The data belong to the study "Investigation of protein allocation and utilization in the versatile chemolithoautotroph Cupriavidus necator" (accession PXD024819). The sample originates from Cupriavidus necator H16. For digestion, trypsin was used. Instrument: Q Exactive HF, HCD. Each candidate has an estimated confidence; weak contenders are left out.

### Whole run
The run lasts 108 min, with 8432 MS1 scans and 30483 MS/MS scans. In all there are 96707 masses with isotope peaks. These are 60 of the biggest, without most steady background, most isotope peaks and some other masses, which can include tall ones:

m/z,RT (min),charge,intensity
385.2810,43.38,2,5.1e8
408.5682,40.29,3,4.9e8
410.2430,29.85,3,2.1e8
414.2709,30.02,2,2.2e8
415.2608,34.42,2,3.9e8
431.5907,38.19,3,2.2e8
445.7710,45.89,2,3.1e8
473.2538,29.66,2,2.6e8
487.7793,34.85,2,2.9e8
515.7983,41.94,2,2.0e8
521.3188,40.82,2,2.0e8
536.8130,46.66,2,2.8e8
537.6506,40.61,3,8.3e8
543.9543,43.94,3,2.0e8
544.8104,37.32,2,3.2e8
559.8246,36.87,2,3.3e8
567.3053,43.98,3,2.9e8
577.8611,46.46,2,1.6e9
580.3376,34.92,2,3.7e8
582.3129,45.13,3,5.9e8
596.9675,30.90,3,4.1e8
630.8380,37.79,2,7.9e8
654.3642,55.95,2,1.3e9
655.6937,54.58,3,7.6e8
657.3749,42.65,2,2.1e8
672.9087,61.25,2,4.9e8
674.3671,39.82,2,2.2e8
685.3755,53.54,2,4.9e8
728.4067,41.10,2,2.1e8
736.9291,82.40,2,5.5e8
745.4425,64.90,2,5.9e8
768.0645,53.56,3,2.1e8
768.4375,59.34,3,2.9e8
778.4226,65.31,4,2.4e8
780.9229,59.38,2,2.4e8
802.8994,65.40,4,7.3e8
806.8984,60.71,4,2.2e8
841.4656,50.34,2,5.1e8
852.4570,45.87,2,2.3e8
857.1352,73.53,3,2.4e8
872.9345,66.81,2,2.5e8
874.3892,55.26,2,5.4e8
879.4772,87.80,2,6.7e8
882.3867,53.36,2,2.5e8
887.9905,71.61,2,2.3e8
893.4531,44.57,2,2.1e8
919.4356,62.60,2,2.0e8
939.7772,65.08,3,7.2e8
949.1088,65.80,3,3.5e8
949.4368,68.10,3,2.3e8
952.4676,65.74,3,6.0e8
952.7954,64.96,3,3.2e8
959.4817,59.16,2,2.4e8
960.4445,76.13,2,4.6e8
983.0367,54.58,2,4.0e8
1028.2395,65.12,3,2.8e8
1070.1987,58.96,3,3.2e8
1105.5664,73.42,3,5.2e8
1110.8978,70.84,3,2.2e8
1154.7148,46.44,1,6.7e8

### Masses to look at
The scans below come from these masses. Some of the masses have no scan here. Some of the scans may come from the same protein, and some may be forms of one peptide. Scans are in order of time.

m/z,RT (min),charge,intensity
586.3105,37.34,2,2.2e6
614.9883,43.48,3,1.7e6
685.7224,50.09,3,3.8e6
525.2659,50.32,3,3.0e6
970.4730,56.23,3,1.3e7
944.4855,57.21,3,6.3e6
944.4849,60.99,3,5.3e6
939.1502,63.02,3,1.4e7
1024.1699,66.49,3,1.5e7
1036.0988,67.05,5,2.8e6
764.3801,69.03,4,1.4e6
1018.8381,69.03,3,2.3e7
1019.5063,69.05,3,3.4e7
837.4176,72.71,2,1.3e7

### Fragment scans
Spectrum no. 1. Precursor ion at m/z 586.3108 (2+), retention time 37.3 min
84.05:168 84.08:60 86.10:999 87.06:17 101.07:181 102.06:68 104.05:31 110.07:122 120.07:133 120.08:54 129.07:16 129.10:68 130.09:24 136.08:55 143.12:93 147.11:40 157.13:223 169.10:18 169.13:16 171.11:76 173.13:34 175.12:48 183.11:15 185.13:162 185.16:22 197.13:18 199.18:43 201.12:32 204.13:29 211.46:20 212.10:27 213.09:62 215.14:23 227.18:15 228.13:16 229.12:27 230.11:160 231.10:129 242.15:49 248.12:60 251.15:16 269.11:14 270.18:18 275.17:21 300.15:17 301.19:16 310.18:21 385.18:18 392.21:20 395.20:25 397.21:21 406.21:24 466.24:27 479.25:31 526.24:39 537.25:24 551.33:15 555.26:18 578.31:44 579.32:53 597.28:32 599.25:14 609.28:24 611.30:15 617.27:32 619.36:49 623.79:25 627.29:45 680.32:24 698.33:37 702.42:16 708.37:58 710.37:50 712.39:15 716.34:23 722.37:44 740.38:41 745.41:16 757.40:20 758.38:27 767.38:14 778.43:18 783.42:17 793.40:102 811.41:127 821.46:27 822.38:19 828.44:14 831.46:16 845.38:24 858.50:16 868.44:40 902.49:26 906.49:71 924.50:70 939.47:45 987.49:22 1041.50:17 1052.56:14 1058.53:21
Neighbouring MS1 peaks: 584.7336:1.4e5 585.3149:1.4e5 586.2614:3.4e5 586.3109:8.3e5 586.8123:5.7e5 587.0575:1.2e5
Fragment ions: y1 +T (120.07), y2 +Q (248.12), y9 (987.49), y10 +A (1058.53), b2 +IA (185.13), b3 +G (242.15), b6 +SLH (579.32), b7 +M (710.37), b8 +T (811.41), b8^2 (406.21), b9 +I (924.50), b10 +Q (1052.56), y1-18 (102.06), y2-18 (230.11), y2-17 (231.10), y10-17 (1041.50), b8-18 (793.40), b8-18^2 (397.21), b9-18 (906.49), a2 (157.13), a6 (551.33), a8 (783.42), int(AG) (129.07), int(SL-28) (173.13), int(SL-18) (183.11), int(TI-18) (197.13), int(SL) (201.12), int(TI) (215.14), int(LH) (251.15), int(HM) (269.11), int(GSLH) (395.20), Imm-Q-17 (84.05), Imm-L/I (86.10), Imm-Q (101.07), Imm-M (104.05), Imm-H (110.07)
Plausible peptides:
- IAGSLHMTIQT, probability 0.99
From: Adenosylhomocysteinase (ahcY, Q0KF25)

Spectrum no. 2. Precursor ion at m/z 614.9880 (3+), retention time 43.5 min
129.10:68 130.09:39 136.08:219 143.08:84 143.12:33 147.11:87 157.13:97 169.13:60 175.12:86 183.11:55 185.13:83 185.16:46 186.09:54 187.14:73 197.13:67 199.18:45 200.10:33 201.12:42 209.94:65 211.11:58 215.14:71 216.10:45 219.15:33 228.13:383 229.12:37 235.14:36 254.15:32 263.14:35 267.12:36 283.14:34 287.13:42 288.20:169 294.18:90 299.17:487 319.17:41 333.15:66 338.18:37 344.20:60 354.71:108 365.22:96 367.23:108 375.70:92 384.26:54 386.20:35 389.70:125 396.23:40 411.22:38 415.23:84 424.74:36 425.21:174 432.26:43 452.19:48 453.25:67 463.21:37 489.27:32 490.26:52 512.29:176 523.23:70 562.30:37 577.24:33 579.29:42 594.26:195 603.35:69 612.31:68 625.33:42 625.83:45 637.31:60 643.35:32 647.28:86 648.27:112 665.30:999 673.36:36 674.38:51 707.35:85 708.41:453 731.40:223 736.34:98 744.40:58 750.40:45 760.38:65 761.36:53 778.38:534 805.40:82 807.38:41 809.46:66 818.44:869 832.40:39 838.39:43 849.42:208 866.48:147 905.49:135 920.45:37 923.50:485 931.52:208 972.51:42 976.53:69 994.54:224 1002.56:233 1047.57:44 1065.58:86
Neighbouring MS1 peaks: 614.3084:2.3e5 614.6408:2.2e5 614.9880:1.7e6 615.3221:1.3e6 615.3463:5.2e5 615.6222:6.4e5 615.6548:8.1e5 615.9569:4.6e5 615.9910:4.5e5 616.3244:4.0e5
Fragment ions: y1 +K (147.11), y2 +F (294.18), y3 +A (365.22), y3^2 (183.11), y4 +F (512.29), y6 +PV (708.41), y6^2 (354.71), y7 +T (809.46), y8 +G (866.48), y9 +G (923.50), y10 +A (994.54), y11 +A (1065.58), b4 (452.19), b5 +A (523.23), b6 +A (594.26), b7 +A (665.30), b7^2 (333.15), b8 +I (778.38), b8^2 (389.70), b9 +A (849.42), b9^2 (425.21), b10 +A (920.45), y1-18 (129.10), y1-17 (130.09), y7-18^2 (396.23), y8-18^2 (424.74), y9-18 (905.49), y9-18^2 (453.25), y10-18 (976.53), y11-18 (1047.57), b6-17 (577.24), b7-18 (647.28), b7-17 (648.27), b8-18 (760.38), b8-17 (761.36), b9-17 (832.40), a2 (216.10), a7 (637.31), int(AA) (143.08), int(AI-28) (157.13), int(PV-28) (169.13), int(AI) (185.13), int(AGG) (186.09), int(PV) (197.13), int(AAG) (200.10), int(AGGT) (287.13), int(PVF) (344.20), int(PVFA) (415.23), int(PVFAF) (562.30)
Plausible peptides:
- QDHAAAAIAAGGTPVFAFK, probability 0.99
From: Adenosylhomocysteinase (ahcY, Q0KF25)

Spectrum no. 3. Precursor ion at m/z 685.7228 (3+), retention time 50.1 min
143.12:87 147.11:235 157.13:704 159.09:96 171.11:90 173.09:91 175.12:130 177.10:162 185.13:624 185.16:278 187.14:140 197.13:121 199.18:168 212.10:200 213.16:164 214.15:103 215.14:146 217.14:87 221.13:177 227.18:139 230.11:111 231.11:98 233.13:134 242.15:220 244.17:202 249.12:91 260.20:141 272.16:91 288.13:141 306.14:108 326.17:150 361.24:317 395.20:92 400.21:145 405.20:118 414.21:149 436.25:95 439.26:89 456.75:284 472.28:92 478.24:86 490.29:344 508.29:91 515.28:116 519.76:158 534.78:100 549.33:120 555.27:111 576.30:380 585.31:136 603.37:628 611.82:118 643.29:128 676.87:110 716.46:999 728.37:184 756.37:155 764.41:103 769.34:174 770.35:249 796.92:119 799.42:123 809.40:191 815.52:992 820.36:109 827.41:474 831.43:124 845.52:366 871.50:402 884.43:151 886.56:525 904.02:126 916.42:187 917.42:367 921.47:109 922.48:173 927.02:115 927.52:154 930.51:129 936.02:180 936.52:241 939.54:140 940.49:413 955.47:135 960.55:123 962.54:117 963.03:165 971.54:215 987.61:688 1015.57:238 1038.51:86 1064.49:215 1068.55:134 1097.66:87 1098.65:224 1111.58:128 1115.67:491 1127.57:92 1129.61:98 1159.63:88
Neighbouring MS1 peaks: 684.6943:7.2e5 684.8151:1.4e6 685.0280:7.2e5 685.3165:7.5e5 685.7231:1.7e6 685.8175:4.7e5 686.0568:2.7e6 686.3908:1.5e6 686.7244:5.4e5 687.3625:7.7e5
Fragment ions: y1 +K (147.11), y2 +L (260.20), y3 +T (361.24), y4 +E (490.29), y5 +I (603.37), y6 +L (716.46), y7 +V (815.52), y8 +A (886.56), y9 +T (987.61), y10 +Q (1115.67), y17^2 (936.02), y18^2 +A (971.54), b2 +IA (185.13), b3 +G (242.15), b8 (827.41), b8^2 (414.21), b9 +I (940.49), b10 +Q (1068.55), b10^2 (534.78), b11^2 +T (585.31), y4-18 (472.28), y10-18 (1097.66), y10-17 (1098.65), y10-18^2 (549.33), y17-64^2 (904.02), y17-18^2 (927.02), y18-64^2 (939.54), y18-18^2 (962.54), y18-17^2 (963.03), b8-18 (809.40), b8-18^2 (405.20), b9-18 (922.48), b11-18^2 (576.30), b12-18^2 (611.82), a2 (157.13), a3 (214.15), a8 (799.42), int(AV-28) (143.12), int(AV) (171.11), int(TA) (173.09), int(VL-28) (185.16), int(TI-28) (187.14), int(TI-18) (197.13), int(LI-28) (199.18), int(QT-18) (212.10), int(VL) (213.16), int(TI) (215.14), int(LI) (227.18), int(QT) (230.11), int(TAV) (272.16), int(GSLH) (395.20), y17-18^2 isotope (927.52), y17^2 isotope (936.52)
Plausible peptides:
- IAGSLHM[+15.9949]TIQTAVLIETLK, probability 0.99
From: Adenosylhomocysteinase (ahcY, Q0KF25)

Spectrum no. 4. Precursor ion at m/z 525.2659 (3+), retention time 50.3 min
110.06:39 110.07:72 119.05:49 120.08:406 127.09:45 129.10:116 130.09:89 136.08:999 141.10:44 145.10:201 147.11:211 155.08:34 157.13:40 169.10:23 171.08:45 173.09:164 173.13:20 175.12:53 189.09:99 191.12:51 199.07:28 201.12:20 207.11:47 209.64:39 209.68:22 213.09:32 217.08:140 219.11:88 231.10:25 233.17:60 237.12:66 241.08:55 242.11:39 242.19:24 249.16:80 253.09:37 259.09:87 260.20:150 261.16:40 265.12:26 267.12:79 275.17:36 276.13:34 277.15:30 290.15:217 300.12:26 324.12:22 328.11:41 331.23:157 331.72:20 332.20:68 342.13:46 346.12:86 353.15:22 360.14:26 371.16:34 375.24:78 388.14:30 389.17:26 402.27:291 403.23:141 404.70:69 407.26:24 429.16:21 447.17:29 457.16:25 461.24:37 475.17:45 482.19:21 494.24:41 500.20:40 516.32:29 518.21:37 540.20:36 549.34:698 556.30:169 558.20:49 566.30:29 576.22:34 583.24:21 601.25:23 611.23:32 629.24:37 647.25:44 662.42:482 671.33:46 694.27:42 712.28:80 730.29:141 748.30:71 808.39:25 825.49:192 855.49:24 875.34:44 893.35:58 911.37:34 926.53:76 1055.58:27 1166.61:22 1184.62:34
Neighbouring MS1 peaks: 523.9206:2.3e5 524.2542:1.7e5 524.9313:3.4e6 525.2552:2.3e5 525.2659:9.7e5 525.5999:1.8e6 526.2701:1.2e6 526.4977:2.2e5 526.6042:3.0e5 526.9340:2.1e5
Fragment ions: y1 +K (147.11), y2 +I (260.20), y3 +A (331.23), y4 +A (402.27), y5 +F (549.34), y5^2 (275.17), y6 +L (662.42), y6^2 (331.72), y7 +Y (825.49), y8 +T (926.53), y9 +E (1055.58), y10 +E (1184.62), b2 +AT (173.09), b4 +SE (389.17), b5 +E (518.21), b6 +E (647.25), b7 +T (748.30), b8 +Y (911.37), y1-18 (129.10), y1-17 (130.09), y2-18 (242.19), y10-18 (1166.61), b2-18 (155.08), b3-18 (242.11), b4-18 (371.16), b5-18 (500.20), b6-18 (629.24), b7-18 (730.29), b8-18 (893.35), a2 (145.10), int(TS-18) (171.08), int(TS) (189.09), int(FA-28) (191.12), int(SE-18) (199.07), int(ET-18) (213.09), int(SE) (217.08), int(FA) (219.11), int(ET) (231.10), int(LF-28) (233.17), int(TY-28) (237.12), int(EE-18) (241.08), int(YL-28) (249.16), int(EE) (259.09), int(LF) (261.16), int(TY) (265.12), int(YL) (277.15), int(FAA) (290.15), int(SEE-18) (328.11), int(LFA) (332.20), int(EET-18) (342.13), int(SEE) (346.12), int(EET) (360.14), int(EEE) (388.14), int(LFAA) (403.23), int(TSEE) (447.17), int(SEEE) (475.17), Imm-F (120.08), Imm-Y (136.08)
Plausible peptides:
- ATSEEETYLFAAIK picked at isotope +1, probability 0.99
From: Adenosylhomocysteinase (ahcY, Q0KF25)

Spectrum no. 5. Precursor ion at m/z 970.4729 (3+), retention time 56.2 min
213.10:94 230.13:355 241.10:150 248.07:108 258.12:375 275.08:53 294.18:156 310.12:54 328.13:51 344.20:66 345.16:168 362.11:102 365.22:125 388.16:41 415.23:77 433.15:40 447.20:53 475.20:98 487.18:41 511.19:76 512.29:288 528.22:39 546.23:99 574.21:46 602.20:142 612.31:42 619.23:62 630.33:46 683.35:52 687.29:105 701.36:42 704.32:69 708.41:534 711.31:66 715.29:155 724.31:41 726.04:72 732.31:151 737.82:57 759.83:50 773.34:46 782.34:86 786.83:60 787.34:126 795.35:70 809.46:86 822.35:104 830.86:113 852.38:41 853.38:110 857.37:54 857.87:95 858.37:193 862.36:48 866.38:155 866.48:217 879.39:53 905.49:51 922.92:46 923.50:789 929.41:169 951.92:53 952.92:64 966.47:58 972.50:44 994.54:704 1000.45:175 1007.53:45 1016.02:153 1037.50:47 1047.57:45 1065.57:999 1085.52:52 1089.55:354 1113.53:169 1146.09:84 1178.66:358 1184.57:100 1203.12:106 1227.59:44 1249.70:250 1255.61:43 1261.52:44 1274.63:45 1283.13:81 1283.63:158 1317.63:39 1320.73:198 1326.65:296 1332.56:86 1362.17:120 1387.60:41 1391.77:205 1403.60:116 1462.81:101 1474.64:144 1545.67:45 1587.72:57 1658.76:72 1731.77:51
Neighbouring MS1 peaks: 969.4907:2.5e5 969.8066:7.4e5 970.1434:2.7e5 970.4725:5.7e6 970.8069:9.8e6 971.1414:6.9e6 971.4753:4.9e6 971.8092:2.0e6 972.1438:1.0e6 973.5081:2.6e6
Relative to scan 2, the neutral mass is about 1066.45 Da heavier. Recurring here: scan 2's y3, y4, y6, y7, y8, y9, y10 and y11. Moved by the same mass, divided by the ion's charge: scan 2's b7 to 1731.77 (b16 here), b7^2 to 866.38 (b16^2 here), b8^2 to 922.92 (b17^2 here).
Fragment ions: y2 +FK (294.18), y3 +A (365.22), y4 +F (512.29), y6 +PV (708.41), y7 +T (809.46), y8 +G (866.48), y9 +G (923.50), y10 +A (994.54), y11 +A (1065.57), y12 +I (1178.66), y13 +A (1249.70), y14 +A (1320.73), y15 +A (1391.77), y16 +A (1462.81), y20^2 (972.50), y21^2 +S (1016.02), y22^2 +F (1089.55), y23^2 +I (1146.09), y24^2 +N (1203.12), y25^2 +C[+57.0215] (1283.13), y26^2 +S (1326.65), y27^2 +A (1362.17), b2 +WA (258.12), b3 +S (345.16), b5 +C[+57.0215]N (619.23), b6 +I (732.31), b7 +F (879.39), b13^2 (759.83), b14^2 +A (795.35), b15^2 +A (830.86), b16 +A (1731.77), b16^2 (866.38), b17^2 +I (922.92), y9-18 (905.49), y11-18 (1047.57), y25-17^2 (1274.63), b4-18 (487.18), b5-17 (602.20), b6-17 (715.29), b7-17 (862.36), b14-17^2 (786.83), b15-17^2 (822.35), b16-18^2 (857.37), b16-17^2 (857.87), a2 (230.13), a6 (704.32), int(SC[+57.0215]) (248.07), int(C[+57.0215]N) (275.08), int(PVF) (344.20), int(SC[+57.0215]N) (362.11), int(C[+57.0215]NI) (388.16), int(PVFA) (415.23), int(ASC[+57.0215]N) (433.15), int(SC[+57.0215]NI) (475.20), b16-17^2 isotope (858.37), y25^2 isotope (1283.63)
Plausible peptides:
- WASC[+57.0215]NIFSTQDHAAAAIAAGGTPVFAFK, probability 0.99
From: Adenosylhomocysteinase (ahcY, Q0KF25)

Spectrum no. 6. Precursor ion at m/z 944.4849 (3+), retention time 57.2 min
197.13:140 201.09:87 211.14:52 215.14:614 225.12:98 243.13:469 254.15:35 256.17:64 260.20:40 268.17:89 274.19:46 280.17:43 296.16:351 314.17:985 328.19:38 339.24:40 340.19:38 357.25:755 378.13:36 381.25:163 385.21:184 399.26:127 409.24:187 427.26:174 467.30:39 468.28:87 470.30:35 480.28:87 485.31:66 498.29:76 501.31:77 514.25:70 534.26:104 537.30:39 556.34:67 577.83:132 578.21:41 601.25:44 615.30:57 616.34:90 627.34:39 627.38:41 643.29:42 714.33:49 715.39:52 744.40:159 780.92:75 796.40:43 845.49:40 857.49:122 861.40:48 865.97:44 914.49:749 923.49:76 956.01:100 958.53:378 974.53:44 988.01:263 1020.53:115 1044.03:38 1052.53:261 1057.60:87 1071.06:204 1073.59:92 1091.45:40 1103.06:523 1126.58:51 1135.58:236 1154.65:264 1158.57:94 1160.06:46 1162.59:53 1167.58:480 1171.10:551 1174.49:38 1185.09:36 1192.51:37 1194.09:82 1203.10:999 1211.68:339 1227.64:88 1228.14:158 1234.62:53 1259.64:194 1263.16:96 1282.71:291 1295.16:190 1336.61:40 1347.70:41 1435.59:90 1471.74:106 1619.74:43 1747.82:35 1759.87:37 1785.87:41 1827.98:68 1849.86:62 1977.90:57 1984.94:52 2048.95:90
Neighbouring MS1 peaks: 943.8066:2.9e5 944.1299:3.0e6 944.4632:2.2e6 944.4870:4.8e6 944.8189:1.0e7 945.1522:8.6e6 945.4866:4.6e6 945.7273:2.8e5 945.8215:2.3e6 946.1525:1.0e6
Fragment ions: y2 +LK (260.20), y3 +P (357.25), y4 +Q (485.31), y5 +A (556.34), y6 +A (627.38), y8 +FA (845.49), y9 +E (974.53), y13^2 (715.39), y14^2 +M (780.92), y16^2 +GL (865.97), y17 +P (1827.98), y17^2 (914.49), y18^2 +M[+15.9949] (988.01), y19^2 +E (1052.53), y20^2 +T (1103.06), y21^2 +E (1167.58), y22^2 +A (1203.10), y23^2 +I (1259.64), y24^2 +A (1295.16), b2 +EI (243.13), b3 +A (314.17), b4 +I (427.26), b5 +A (498.29), b6 +E (627.34), y3-18 (339.24), y4-18 (467.30), y4-17 (468.28), y11-18 (1227.64), y18-64^2 (956.01), y19-64^2 (1020.53), y20-64^2 (1071.06), y21-64^2 (1135.58), y21-18^2 (1158.57), y22-64^2 (1171.10), y22-18^2 (1194.09), y24-64^2 (1263.16), b2-18 (225.12), b3-18 (296.16), b4-18 (409.24), b5-18 (480.28), a2 (215.14), a4 (399.26), a5 (470.30), int(AE) (201.09), int(PL) (211.14), int(AIA) (256.17), int(PGL) (268.17), int(TEM[+15.9949]) (378.13), int(AIAE) (385.21)
Plausible peptides:
- EIAIAETEM[+15.9949]PGLMAIRDEFAAAQPLK, probability 0.99
From: Adenosylhomocysteinase (ahcY, Q0KF25)

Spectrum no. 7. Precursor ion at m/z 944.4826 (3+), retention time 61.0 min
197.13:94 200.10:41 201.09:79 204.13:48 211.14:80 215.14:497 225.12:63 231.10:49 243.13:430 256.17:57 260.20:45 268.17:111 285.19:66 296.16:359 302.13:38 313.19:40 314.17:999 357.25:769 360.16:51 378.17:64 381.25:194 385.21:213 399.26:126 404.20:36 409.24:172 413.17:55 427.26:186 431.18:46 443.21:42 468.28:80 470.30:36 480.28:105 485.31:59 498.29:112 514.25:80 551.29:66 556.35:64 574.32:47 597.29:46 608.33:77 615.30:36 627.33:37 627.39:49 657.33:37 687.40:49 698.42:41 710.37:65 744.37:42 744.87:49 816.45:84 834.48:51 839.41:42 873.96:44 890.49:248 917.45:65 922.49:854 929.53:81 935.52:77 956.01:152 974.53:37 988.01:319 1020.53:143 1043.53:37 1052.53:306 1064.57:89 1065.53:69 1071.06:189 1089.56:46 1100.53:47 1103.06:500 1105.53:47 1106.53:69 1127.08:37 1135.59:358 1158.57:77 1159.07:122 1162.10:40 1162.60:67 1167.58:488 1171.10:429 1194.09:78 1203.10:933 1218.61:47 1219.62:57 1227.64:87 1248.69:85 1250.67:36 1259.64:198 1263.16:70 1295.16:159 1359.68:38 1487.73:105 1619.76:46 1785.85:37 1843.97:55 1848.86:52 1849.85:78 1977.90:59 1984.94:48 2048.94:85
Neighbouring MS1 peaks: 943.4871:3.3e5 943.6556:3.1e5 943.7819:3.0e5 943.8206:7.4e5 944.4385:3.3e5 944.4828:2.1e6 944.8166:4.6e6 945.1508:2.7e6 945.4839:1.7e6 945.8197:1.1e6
The same precursor as scan 6, but 4 min later. A modification may sit on another residue here, which would move the fragments between the two sites. Shared peaks include scan 6's y9, y18^2, y19^2, y20^2, y21^2, y22^2, y23^2 and y24^2.
Fragment ions: y2 +LK (260.20), y3 +P (357.25), y4 +Q (485.31), y5 +A (556.35), y6 +A (627.39), y7 +A (698.42), y9 +EF (974.53), y10 +D (1089.56), y16^2 (873.96), y17 +P (1843.97), y17^2 (922.49), y18^2 +M (988.01), y19^2 +E (1052.53), y20^2 +T (1103.06), y21^2 +E (1167.58), y22^2 +A (1203.10), y23^2 +I (1259.64), y24^2 +A (1295.16), b2 +EI (243.13), b3 +A (314.17), b4 +I (427.26), b5 +A (498.29), b6 +E (627.33), y4-17 (468.28), y11-18 (1227.64), y17-64^2 (890.49), y18-64^2 (956.01), y19-64^2 (1020.53), y19-18^2 (1043.53), y20-64^2 (1071.06), y21-18^2 (1158.57), y21-17^2 (1159.07), y22-64^2 (1171.10), y22-18^2 (1194.09), y24-64^2 (1263.16), b2-18 (225.12), b3-18 (296.16), b4-18 (409.24), b5-18 (480.28), b7-18 (710.37), b8-18 (839.41), a2 (215.14), a4 (399.26), a5 (470.30), int(AQ) (200.10), int(AE) (201.09), int(PL) (211.14), int(ET) (231.10), int(AIA) (256.17), int(PGL) (268.17), int(AET) (302.13), int(AIAE) (385.21), int(AETE) (431.18)
Plausible peptides:
- EIAIAETEMPGLM[+15.9949]AIRDEFAAAQPLK, probability 0.99
From: Adenosylhomocysteinase (ahcY, Q0KF25)

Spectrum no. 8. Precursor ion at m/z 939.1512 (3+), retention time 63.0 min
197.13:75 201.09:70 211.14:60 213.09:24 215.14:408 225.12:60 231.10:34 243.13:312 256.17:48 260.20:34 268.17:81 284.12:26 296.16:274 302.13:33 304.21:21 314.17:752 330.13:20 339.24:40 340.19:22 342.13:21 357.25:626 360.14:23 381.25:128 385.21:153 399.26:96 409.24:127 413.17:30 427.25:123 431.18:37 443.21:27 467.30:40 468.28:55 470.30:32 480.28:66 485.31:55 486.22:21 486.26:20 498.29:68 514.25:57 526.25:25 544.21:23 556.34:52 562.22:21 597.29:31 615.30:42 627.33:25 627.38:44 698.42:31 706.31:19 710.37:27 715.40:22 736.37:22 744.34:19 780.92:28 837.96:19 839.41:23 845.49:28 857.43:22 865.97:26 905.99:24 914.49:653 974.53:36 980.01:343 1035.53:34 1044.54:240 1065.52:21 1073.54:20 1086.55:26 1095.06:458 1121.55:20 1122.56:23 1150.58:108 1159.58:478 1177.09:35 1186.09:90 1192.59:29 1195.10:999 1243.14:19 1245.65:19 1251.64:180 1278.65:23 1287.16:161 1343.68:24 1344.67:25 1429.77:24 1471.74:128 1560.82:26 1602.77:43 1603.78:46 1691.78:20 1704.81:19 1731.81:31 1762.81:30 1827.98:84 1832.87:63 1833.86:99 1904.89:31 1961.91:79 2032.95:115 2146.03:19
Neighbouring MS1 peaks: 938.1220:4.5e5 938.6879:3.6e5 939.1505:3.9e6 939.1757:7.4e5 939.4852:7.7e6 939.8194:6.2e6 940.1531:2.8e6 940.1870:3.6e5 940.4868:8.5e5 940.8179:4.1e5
Against scan 7, this peptide measures about 15.99 Da lighter. The peaks in common include scan 7's b6, y2, y3, y4, y5, y6, y7 and y9. Moved by the same mass, divided by the ion's charge: that scan's y16^2 to 865.97, y17 to 1827.98, y17^2 to 914.49, y18^2 to 980.01, y19^2 to 1044.54.
Fragment ions: y2 +LK (260.20), y3 +P (357.25), y4 +Q (485.31), y5 +A (556.34), y6 +A (627.38), y7 +A (698.42), y8 +F (845.49), y9 +E (974.53), y11 +RD (1245.65), y13 +AI (1429.77), y13^2 (715.40), y14 +M (1560.82), y14^2 (780.92), y16^2 +GL (865.97), y17 +P (1827.98), y17^2 (914.49), y18^2 +M (980.01), y19^2 +E (1044.54), y20^2 +T (1095.06), y21^2 +E (1159.58), y22^2 +A (1195.10), y23^2 +I (1251.64), y24^2 +A (1287.16), b2 +EI (243.13), b3 +A (314.17), b4 +I (427.25), b5 +A (498.29), b6 +E (627.33), b8 +TE (857.43), y3-18 (339.24), y4-18 (467.30), y4-17 (468.28), y17-17^2 (905.99), y19-18^2 (1035.53), y20-17^2 (1086.55), y21-18^2 (1150.58), y22-18^2 (1186.09), y23-17^2 (1243.14), b2-18 (225.12), b3-18 (296.16), b4-18 (409.24), b5-18 (480.28), b7-18 (710.37), b8-18 (839.41), b21-18^2 (1121.55), a2 (215.14), a4 (399.26), a5 (470.30), int(AE) (201.09), int(PL) (211.14), int(ET-18) (213.09), int(ET) (231.10), int(AIA) (256.17), int(PGL) (268.17), int(AET-18) (284.12), int(AET) (302.13), int(ETE-18) (342.13), int(ETE) (360.14), int(AIAE) (385.21), int(AETE) (431.18)
Plausible peptides:
- EIAIAETEMPGLMAIRDEFAAAQPLK, probability 0.99
From: Adenosylhomocysteinase (ahcY, Q0KF25)

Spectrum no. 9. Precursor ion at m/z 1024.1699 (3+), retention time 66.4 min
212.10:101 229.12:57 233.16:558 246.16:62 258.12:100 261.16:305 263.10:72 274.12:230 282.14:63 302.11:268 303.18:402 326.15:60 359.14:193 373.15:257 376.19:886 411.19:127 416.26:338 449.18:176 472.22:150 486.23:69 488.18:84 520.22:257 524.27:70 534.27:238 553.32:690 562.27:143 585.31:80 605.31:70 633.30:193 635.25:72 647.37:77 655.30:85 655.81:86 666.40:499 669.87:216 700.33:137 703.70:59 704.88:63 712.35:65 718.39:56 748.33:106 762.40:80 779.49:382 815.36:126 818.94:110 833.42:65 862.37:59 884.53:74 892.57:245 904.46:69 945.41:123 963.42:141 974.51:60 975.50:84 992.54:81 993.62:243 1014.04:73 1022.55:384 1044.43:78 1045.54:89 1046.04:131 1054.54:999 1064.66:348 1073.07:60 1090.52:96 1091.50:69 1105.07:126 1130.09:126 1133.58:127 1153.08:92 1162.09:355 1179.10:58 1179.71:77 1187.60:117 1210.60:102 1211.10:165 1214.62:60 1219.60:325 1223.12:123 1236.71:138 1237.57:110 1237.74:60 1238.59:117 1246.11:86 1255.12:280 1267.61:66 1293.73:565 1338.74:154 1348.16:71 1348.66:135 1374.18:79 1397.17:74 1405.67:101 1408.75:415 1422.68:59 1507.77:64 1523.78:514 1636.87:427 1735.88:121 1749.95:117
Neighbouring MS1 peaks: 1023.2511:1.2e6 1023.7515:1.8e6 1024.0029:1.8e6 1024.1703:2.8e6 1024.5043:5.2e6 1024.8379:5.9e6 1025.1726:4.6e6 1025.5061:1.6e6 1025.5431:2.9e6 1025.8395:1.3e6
Fragment ions: y2 +AR (246.16), y3 +G (303.18), y4 +L (416.26), y5 +H (553.32), y6 +L (666.40), y7 +L (779.49), y8 +L (892.57), y9 +T (993.62), y10 +A (1064.66), y12 +GD (1236.71), y13 +G (1293.73), y13^2 (647.37), y14 +D (1408.75), y14^2 (704.88), y15 +D (1523.78), y15^2 (762.40), y16 +L (1636.87), y16^2 (818.94), y17 +I (1749.95), y20^2 +PNM[+15.9949] (1054.54), y21^2 +T (1105.07), y22^2 +G (1133.58), y23^2 +G (1162.09), y24^2 +D (1219.60), y25^2 +A (1255.12), y26^2 +W (1348.16), y27^2 +D (1405.67), b2 +IF (261.16), b3 +D (376.19), b4 +W (562.27), b5 +A (633.30), b6 +D (748.33), b8 +GG (862.37), b9 +T (963.42), y20-64^2 (1022.55), y20-18^2 (1045.54), y20-17^2 (1046.04), y21-64^2 (1073.07), y23-64^2 (1130.09), y23-18^2 (1153.08), y24-64^2 (1187.60), y24-18^2 (1210.60), y24-17^2 (1211.10), y25-64^2 (1223.12), y25-18^2 (1246.11), y27-17^2 (1397.17), b9-18 (945.41), a2 (233.16), a4 (534.27), a5 (605.31), int(PN) (212.10), int(LD) (229.12), int(WA) (258.12), int(FD) (263.10), int(DW-28) (274.12), int(DW) (302.11), int(PNM[+15.9949]) (359.14), int(DWA) (373.15), int(FDW) (449.18), int(PNM[+15.9949]I) (472.22), int(DWAD) (488.18), int(FDWA) (520.22), int(PNM[+15.9949]IL) (585.31), int(PNM[+15.9949]ILD) (700.33), y26^2 isotope (1348.66)
Plausible peptides:
- IFDWADGGTPNM[+15.9949]ILDDGGDATLLLHLGAR, probability 0.99
From: Adenosylhomocysteinase (ahcY, Q0KF25)

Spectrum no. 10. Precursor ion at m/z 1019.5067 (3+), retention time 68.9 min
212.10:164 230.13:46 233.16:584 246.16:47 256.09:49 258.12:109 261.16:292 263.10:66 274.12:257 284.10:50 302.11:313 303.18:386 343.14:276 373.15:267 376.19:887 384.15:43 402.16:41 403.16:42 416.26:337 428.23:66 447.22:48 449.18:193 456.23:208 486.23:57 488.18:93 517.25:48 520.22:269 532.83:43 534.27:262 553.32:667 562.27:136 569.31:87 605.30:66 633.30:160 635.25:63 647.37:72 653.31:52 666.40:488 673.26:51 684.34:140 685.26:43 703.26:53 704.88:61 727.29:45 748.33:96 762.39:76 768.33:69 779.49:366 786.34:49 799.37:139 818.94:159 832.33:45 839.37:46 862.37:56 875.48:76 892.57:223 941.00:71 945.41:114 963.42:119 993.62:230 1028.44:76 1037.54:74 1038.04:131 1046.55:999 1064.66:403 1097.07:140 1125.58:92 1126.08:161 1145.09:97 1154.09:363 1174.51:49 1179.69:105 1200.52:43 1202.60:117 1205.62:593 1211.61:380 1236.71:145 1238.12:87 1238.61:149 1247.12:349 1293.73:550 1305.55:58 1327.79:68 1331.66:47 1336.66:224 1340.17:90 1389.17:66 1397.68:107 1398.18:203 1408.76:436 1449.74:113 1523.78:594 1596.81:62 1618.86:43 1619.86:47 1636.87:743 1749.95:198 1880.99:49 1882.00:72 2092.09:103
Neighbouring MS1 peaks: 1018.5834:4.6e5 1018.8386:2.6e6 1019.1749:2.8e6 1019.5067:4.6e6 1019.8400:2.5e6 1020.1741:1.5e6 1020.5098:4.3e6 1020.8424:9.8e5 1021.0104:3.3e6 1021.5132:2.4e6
Fragment ions: y2 +AR (246.16), y3 +G (303.18), y4 +L (416.26), y5 +H (553.32), y6 +L (666.40), y7 +L (779.49), y8 +L (892.57), y9 +T (993.62), y10 +A (1064.66), y10^2 (532.83), y11 +D (1179.69), y12 +G (1236.71), y13 +G (1293.73), y13^2 (647.37), y14 +D (1408.76), y14^2 (704.88), y15 +D (1523.78), y15^2 (762.39), y16 +L (1636.87), y16^2 (818.94), y17 +I (1749.95), y17^2 (875.48), y18 +M (1880.99), y18^2 (941.00), y20 +PN (2092.09), y20^2 (1046.55), y21^2 +T (1097.07), y22^2 +G (1125.58), y23^2 +G (1154.09), y24^2 +D (1211.61), y25^2 +A (1247.12), y26^2 +W (1340.17), y27^2 +D (1397.68), b2 +IF (261.16), b3 +D (376.19), b4 +W (562.27), b5 +A (633.30), b6 +D (748.33), b8 +GG (862.37), b9 +T (963.42), b11 +PN (1174.51), b12 +M (1305.55), y16-18 (1618.86), y20-18^2 (1037.54), y20-17^2 (1038.04), y23-18^2 (1145.09), y24-18^2 (1202.60), y25-18^2 (1238.12), y25-17^2 (1238.61), y26-17^2 (1331.66), y27-17^2 (1389.17), b9-18 (945.41), a2 (233.16), a4 (534.27), a5 (605.30), int(PN) (212.10), int(WA-28) (230.13), int(WA) (258.12), int(FD) (263.10), int(DW-28) (274.12), int(DW) (302.11), int(PNM) (343.14), int(DWA) (373.15), int(FDW) (449.18), int(PNMI) (456.23), int(DWAD) (488.18), int(FDWA) (520.22), int(PNMIL) (569.31), int(PNMILD) (684.34), y22^2 isotope (1126.08), y27^2 isotope (1398.18), y16-18 isotope (1619.86), y18 isotope (1882.00)
Plausible peptides:
- IFDWADGGTPNMILDDGGDATLLLHLGAR picked at isotope +2, probability 0.99
From: Adenosylhomocysteinase (ahcY, Q0KF25)

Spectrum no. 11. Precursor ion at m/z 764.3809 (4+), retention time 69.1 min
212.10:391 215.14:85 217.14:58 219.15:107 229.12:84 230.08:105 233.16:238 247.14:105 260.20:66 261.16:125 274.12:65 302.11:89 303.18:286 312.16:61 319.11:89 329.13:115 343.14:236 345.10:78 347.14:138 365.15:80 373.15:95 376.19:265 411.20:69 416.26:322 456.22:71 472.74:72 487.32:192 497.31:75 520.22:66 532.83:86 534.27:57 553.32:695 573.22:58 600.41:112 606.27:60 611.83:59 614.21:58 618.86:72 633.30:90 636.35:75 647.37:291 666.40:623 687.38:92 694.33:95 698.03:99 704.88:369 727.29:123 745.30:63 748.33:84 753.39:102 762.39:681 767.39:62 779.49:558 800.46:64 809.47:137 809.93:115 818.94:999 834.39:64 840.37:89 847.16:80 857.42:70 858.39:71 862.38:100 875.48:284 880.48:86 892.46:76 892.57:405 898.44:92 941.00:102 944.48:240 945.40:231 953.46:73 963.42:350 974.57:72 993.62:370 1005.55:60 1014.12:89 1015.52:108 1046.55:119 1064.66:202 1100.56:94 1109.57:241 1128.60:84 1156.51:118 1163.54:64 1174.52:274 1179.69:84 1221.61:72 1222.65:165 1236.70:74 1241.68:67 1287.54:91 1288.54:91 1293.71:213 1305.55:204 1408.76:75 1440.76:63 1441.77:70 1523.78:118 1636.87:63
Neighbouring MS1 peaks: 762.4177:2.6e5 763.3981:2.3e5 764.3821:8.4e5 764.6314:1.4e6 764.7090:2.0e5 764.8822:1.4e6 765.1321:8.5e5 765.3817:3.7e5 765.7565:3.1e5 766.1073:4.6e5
Compared with scan 9, this peptide measures about 15.99 Da lighter. Shared peaks include scan 9's y12, y13^2, y14, y14^2, y15, y15^2, y16 and y16^2. Moved by the same mass, divided by the ion's charge: that scan's y20^2 to 1046.55.
Fragment ions: y3 +GAR (303.18), y4 +L (416.26), y5 +H (553.32), y6 +L (666.40), y7 +L (779.49), y8 +L (892.57), y9 +T (993.62), y9^2 (497.31), y10 +A (1064.66), y10^2 (532.83), y11 +D (1179.69), y12 +G (1236.70), y12^2 (618.86), y13^2 +G (647.37), y14 +D (1408.76), y14^2 (704.88), y15 +D (1523.78), y15^2 (762.39), y16 +L (1636.87), y16^2 (818.94), y17^2 +I (875.48), y18^2 +M (941.00), y20^2 +PN (1046.55), y20^3 (698.03), b2 +IF (261.16), b3 +D (376.19), b5 +WA (633.30), b6 +D (748.33), b8 +GG (862.38), b9 +T (963.42), b11 +PN (1174.52), b12 +M (1305.55), y15-18^2 (753.39), y16-18^2 (809.93), b11-18 (1156.51), b12-18 (1287.54), a2 (233.16), int(PN) (212.10), int(TL) (215.14), int(LD) (229.12), int(DGG) (230.08), int(DW-28) (274.12), int(DW) (302.11), int(PNM) (343.14), int(DDGG) (345.10), int(DWA) (373.15), int(PNMI) (456.22), int(FDWA) (520.22), b12-18 isotope (1288.54)
Plausible peptides:
- IFDWADGGTPNMILDDGGDATLLLHLGAR, probability 0.99
From: Adenosylhomocysteinase (ahcY, Q0KF25)

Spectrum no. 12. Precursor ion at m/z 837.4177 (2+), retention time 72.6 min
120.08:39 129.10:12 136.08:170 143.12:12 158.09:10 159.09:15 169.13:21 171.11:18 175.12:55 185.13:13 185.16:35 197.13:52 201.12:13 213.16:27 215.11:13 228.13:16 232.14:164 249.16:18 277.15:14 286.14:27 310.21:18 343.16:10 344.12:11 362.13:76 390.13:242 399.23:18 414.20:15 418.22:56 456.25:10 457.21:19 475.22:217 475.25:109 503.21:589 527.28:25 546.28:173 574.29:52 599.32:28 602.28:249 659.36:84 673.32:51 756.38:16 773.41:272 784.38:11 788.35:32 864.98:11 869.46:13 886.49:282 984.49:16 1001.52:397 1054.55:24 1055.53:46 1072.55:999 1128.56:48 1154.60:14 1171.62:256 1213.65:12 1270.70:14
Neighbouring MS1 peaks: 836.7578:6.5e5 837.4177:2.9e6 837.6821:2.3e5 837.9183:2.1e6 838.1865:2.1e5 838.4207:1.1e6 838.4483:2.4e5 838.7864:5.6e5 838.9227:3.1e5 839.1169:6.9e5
Fragment ions: y1 +R (175.12), y2 +G (232.14), y3 +W (418.22), y4 +G (475.25), y5 +A (546.28), y6 +L (659.36), y7 +N (773.41), y8 +I (886.49), y9 +D (1001.52), y10 +A (1072.55), y11 +V (1171.62), b3 +[-17.0265]-QDY (390.13), b4 +L (503.21), b5 +V (602.28), b6 +A (673.32), b7 +D (788.35), b10 +INL (1128.56), y1-17 (158.09), y2-17 (215.11), y7-17 (756.38), y8-17 (869.46), y9-17 (984.49), y10-18 (1054.55), y10-17 (1055.53), y11-17 (1154.60), a3 (362.13), a4 (475.22), a5 (574.29), int(VA-28) (143.12), int(VA) (171.11), int(LA) (185.13), int(LV-28) (185.16), int(LV) (213.16), int(IN) (228.13), int(YL-28) (249.16), int(YL) (277.15), int(VAD) (286.14), int(DIN) (343.16), int(LVAD) (399.23), int(ADIN) (414.20), int(DINL) (456.25), Imm-Y (136.08), Imm-W (159.09)
Plausible peptides:
- [-17.0265]-QDYLVADINLAGWGR, probability 0.99
From: Adenosylhomocysteinase (ahcY, Q0KF25)

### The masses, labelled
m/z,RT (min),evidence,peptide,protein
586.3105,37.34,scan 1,IAGSLHMTIQT,ahcY
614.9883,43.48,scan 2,QDHAAAAIAAGGTPVFAFK,ahcY
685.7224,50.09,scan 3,IAGSLHM[+15.9949]TIQTAVLIETLK,ahcY
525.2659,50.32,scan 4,ATSEEETYLFAAIK picked at isotope +1,ahcY
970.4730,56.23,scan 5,WASC[+57.0215]NIFSTQDHAAAAIAAGGTPVFAFK,ahcY
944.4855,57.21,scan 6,EIAIAETEM[+15.9949]PGLMAIRDEFAAAQPLK,ahcY
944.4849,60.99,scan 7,EIAIAETEMPGLM[+15.9949]AIRDEFAAAQPLK,ahcY
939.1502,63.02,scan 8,EIAIAETEMPGLMAIRDEFAAAQPLK,ahcY
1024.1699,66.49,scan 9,IFDWADGGTPNM[+15.9949]ILDDGGDATLLLHLGAR,ahcY
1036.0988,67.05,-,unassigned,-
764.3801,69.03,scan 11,IFDWADGGTPNMILDDGGDATLLLHLGAR,ahcY
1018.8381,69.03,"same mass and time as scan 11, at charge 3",IFDWADGGTPNMILDDGGDATLLLHLGAR,ahcY
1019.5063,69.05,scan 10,IFDWADGGTPNMILDDGGDATLLLHLGAR picked at isotope +2,ahcY
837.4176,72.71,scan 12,[-17.0265]-QDYLVADINLAGWGR,ahcY

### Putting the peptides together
- Scans 1, 2, 3, 4, 5, 6, 7, 8, 9, 10, 11 and 12: 8 peptides of Adenosylhomocysteinase (ahcY, Q0KF25). These scans cover residues 9-23, 25-50, 54-72, 80-107, 121-149 and 160-173 of its 472 residues.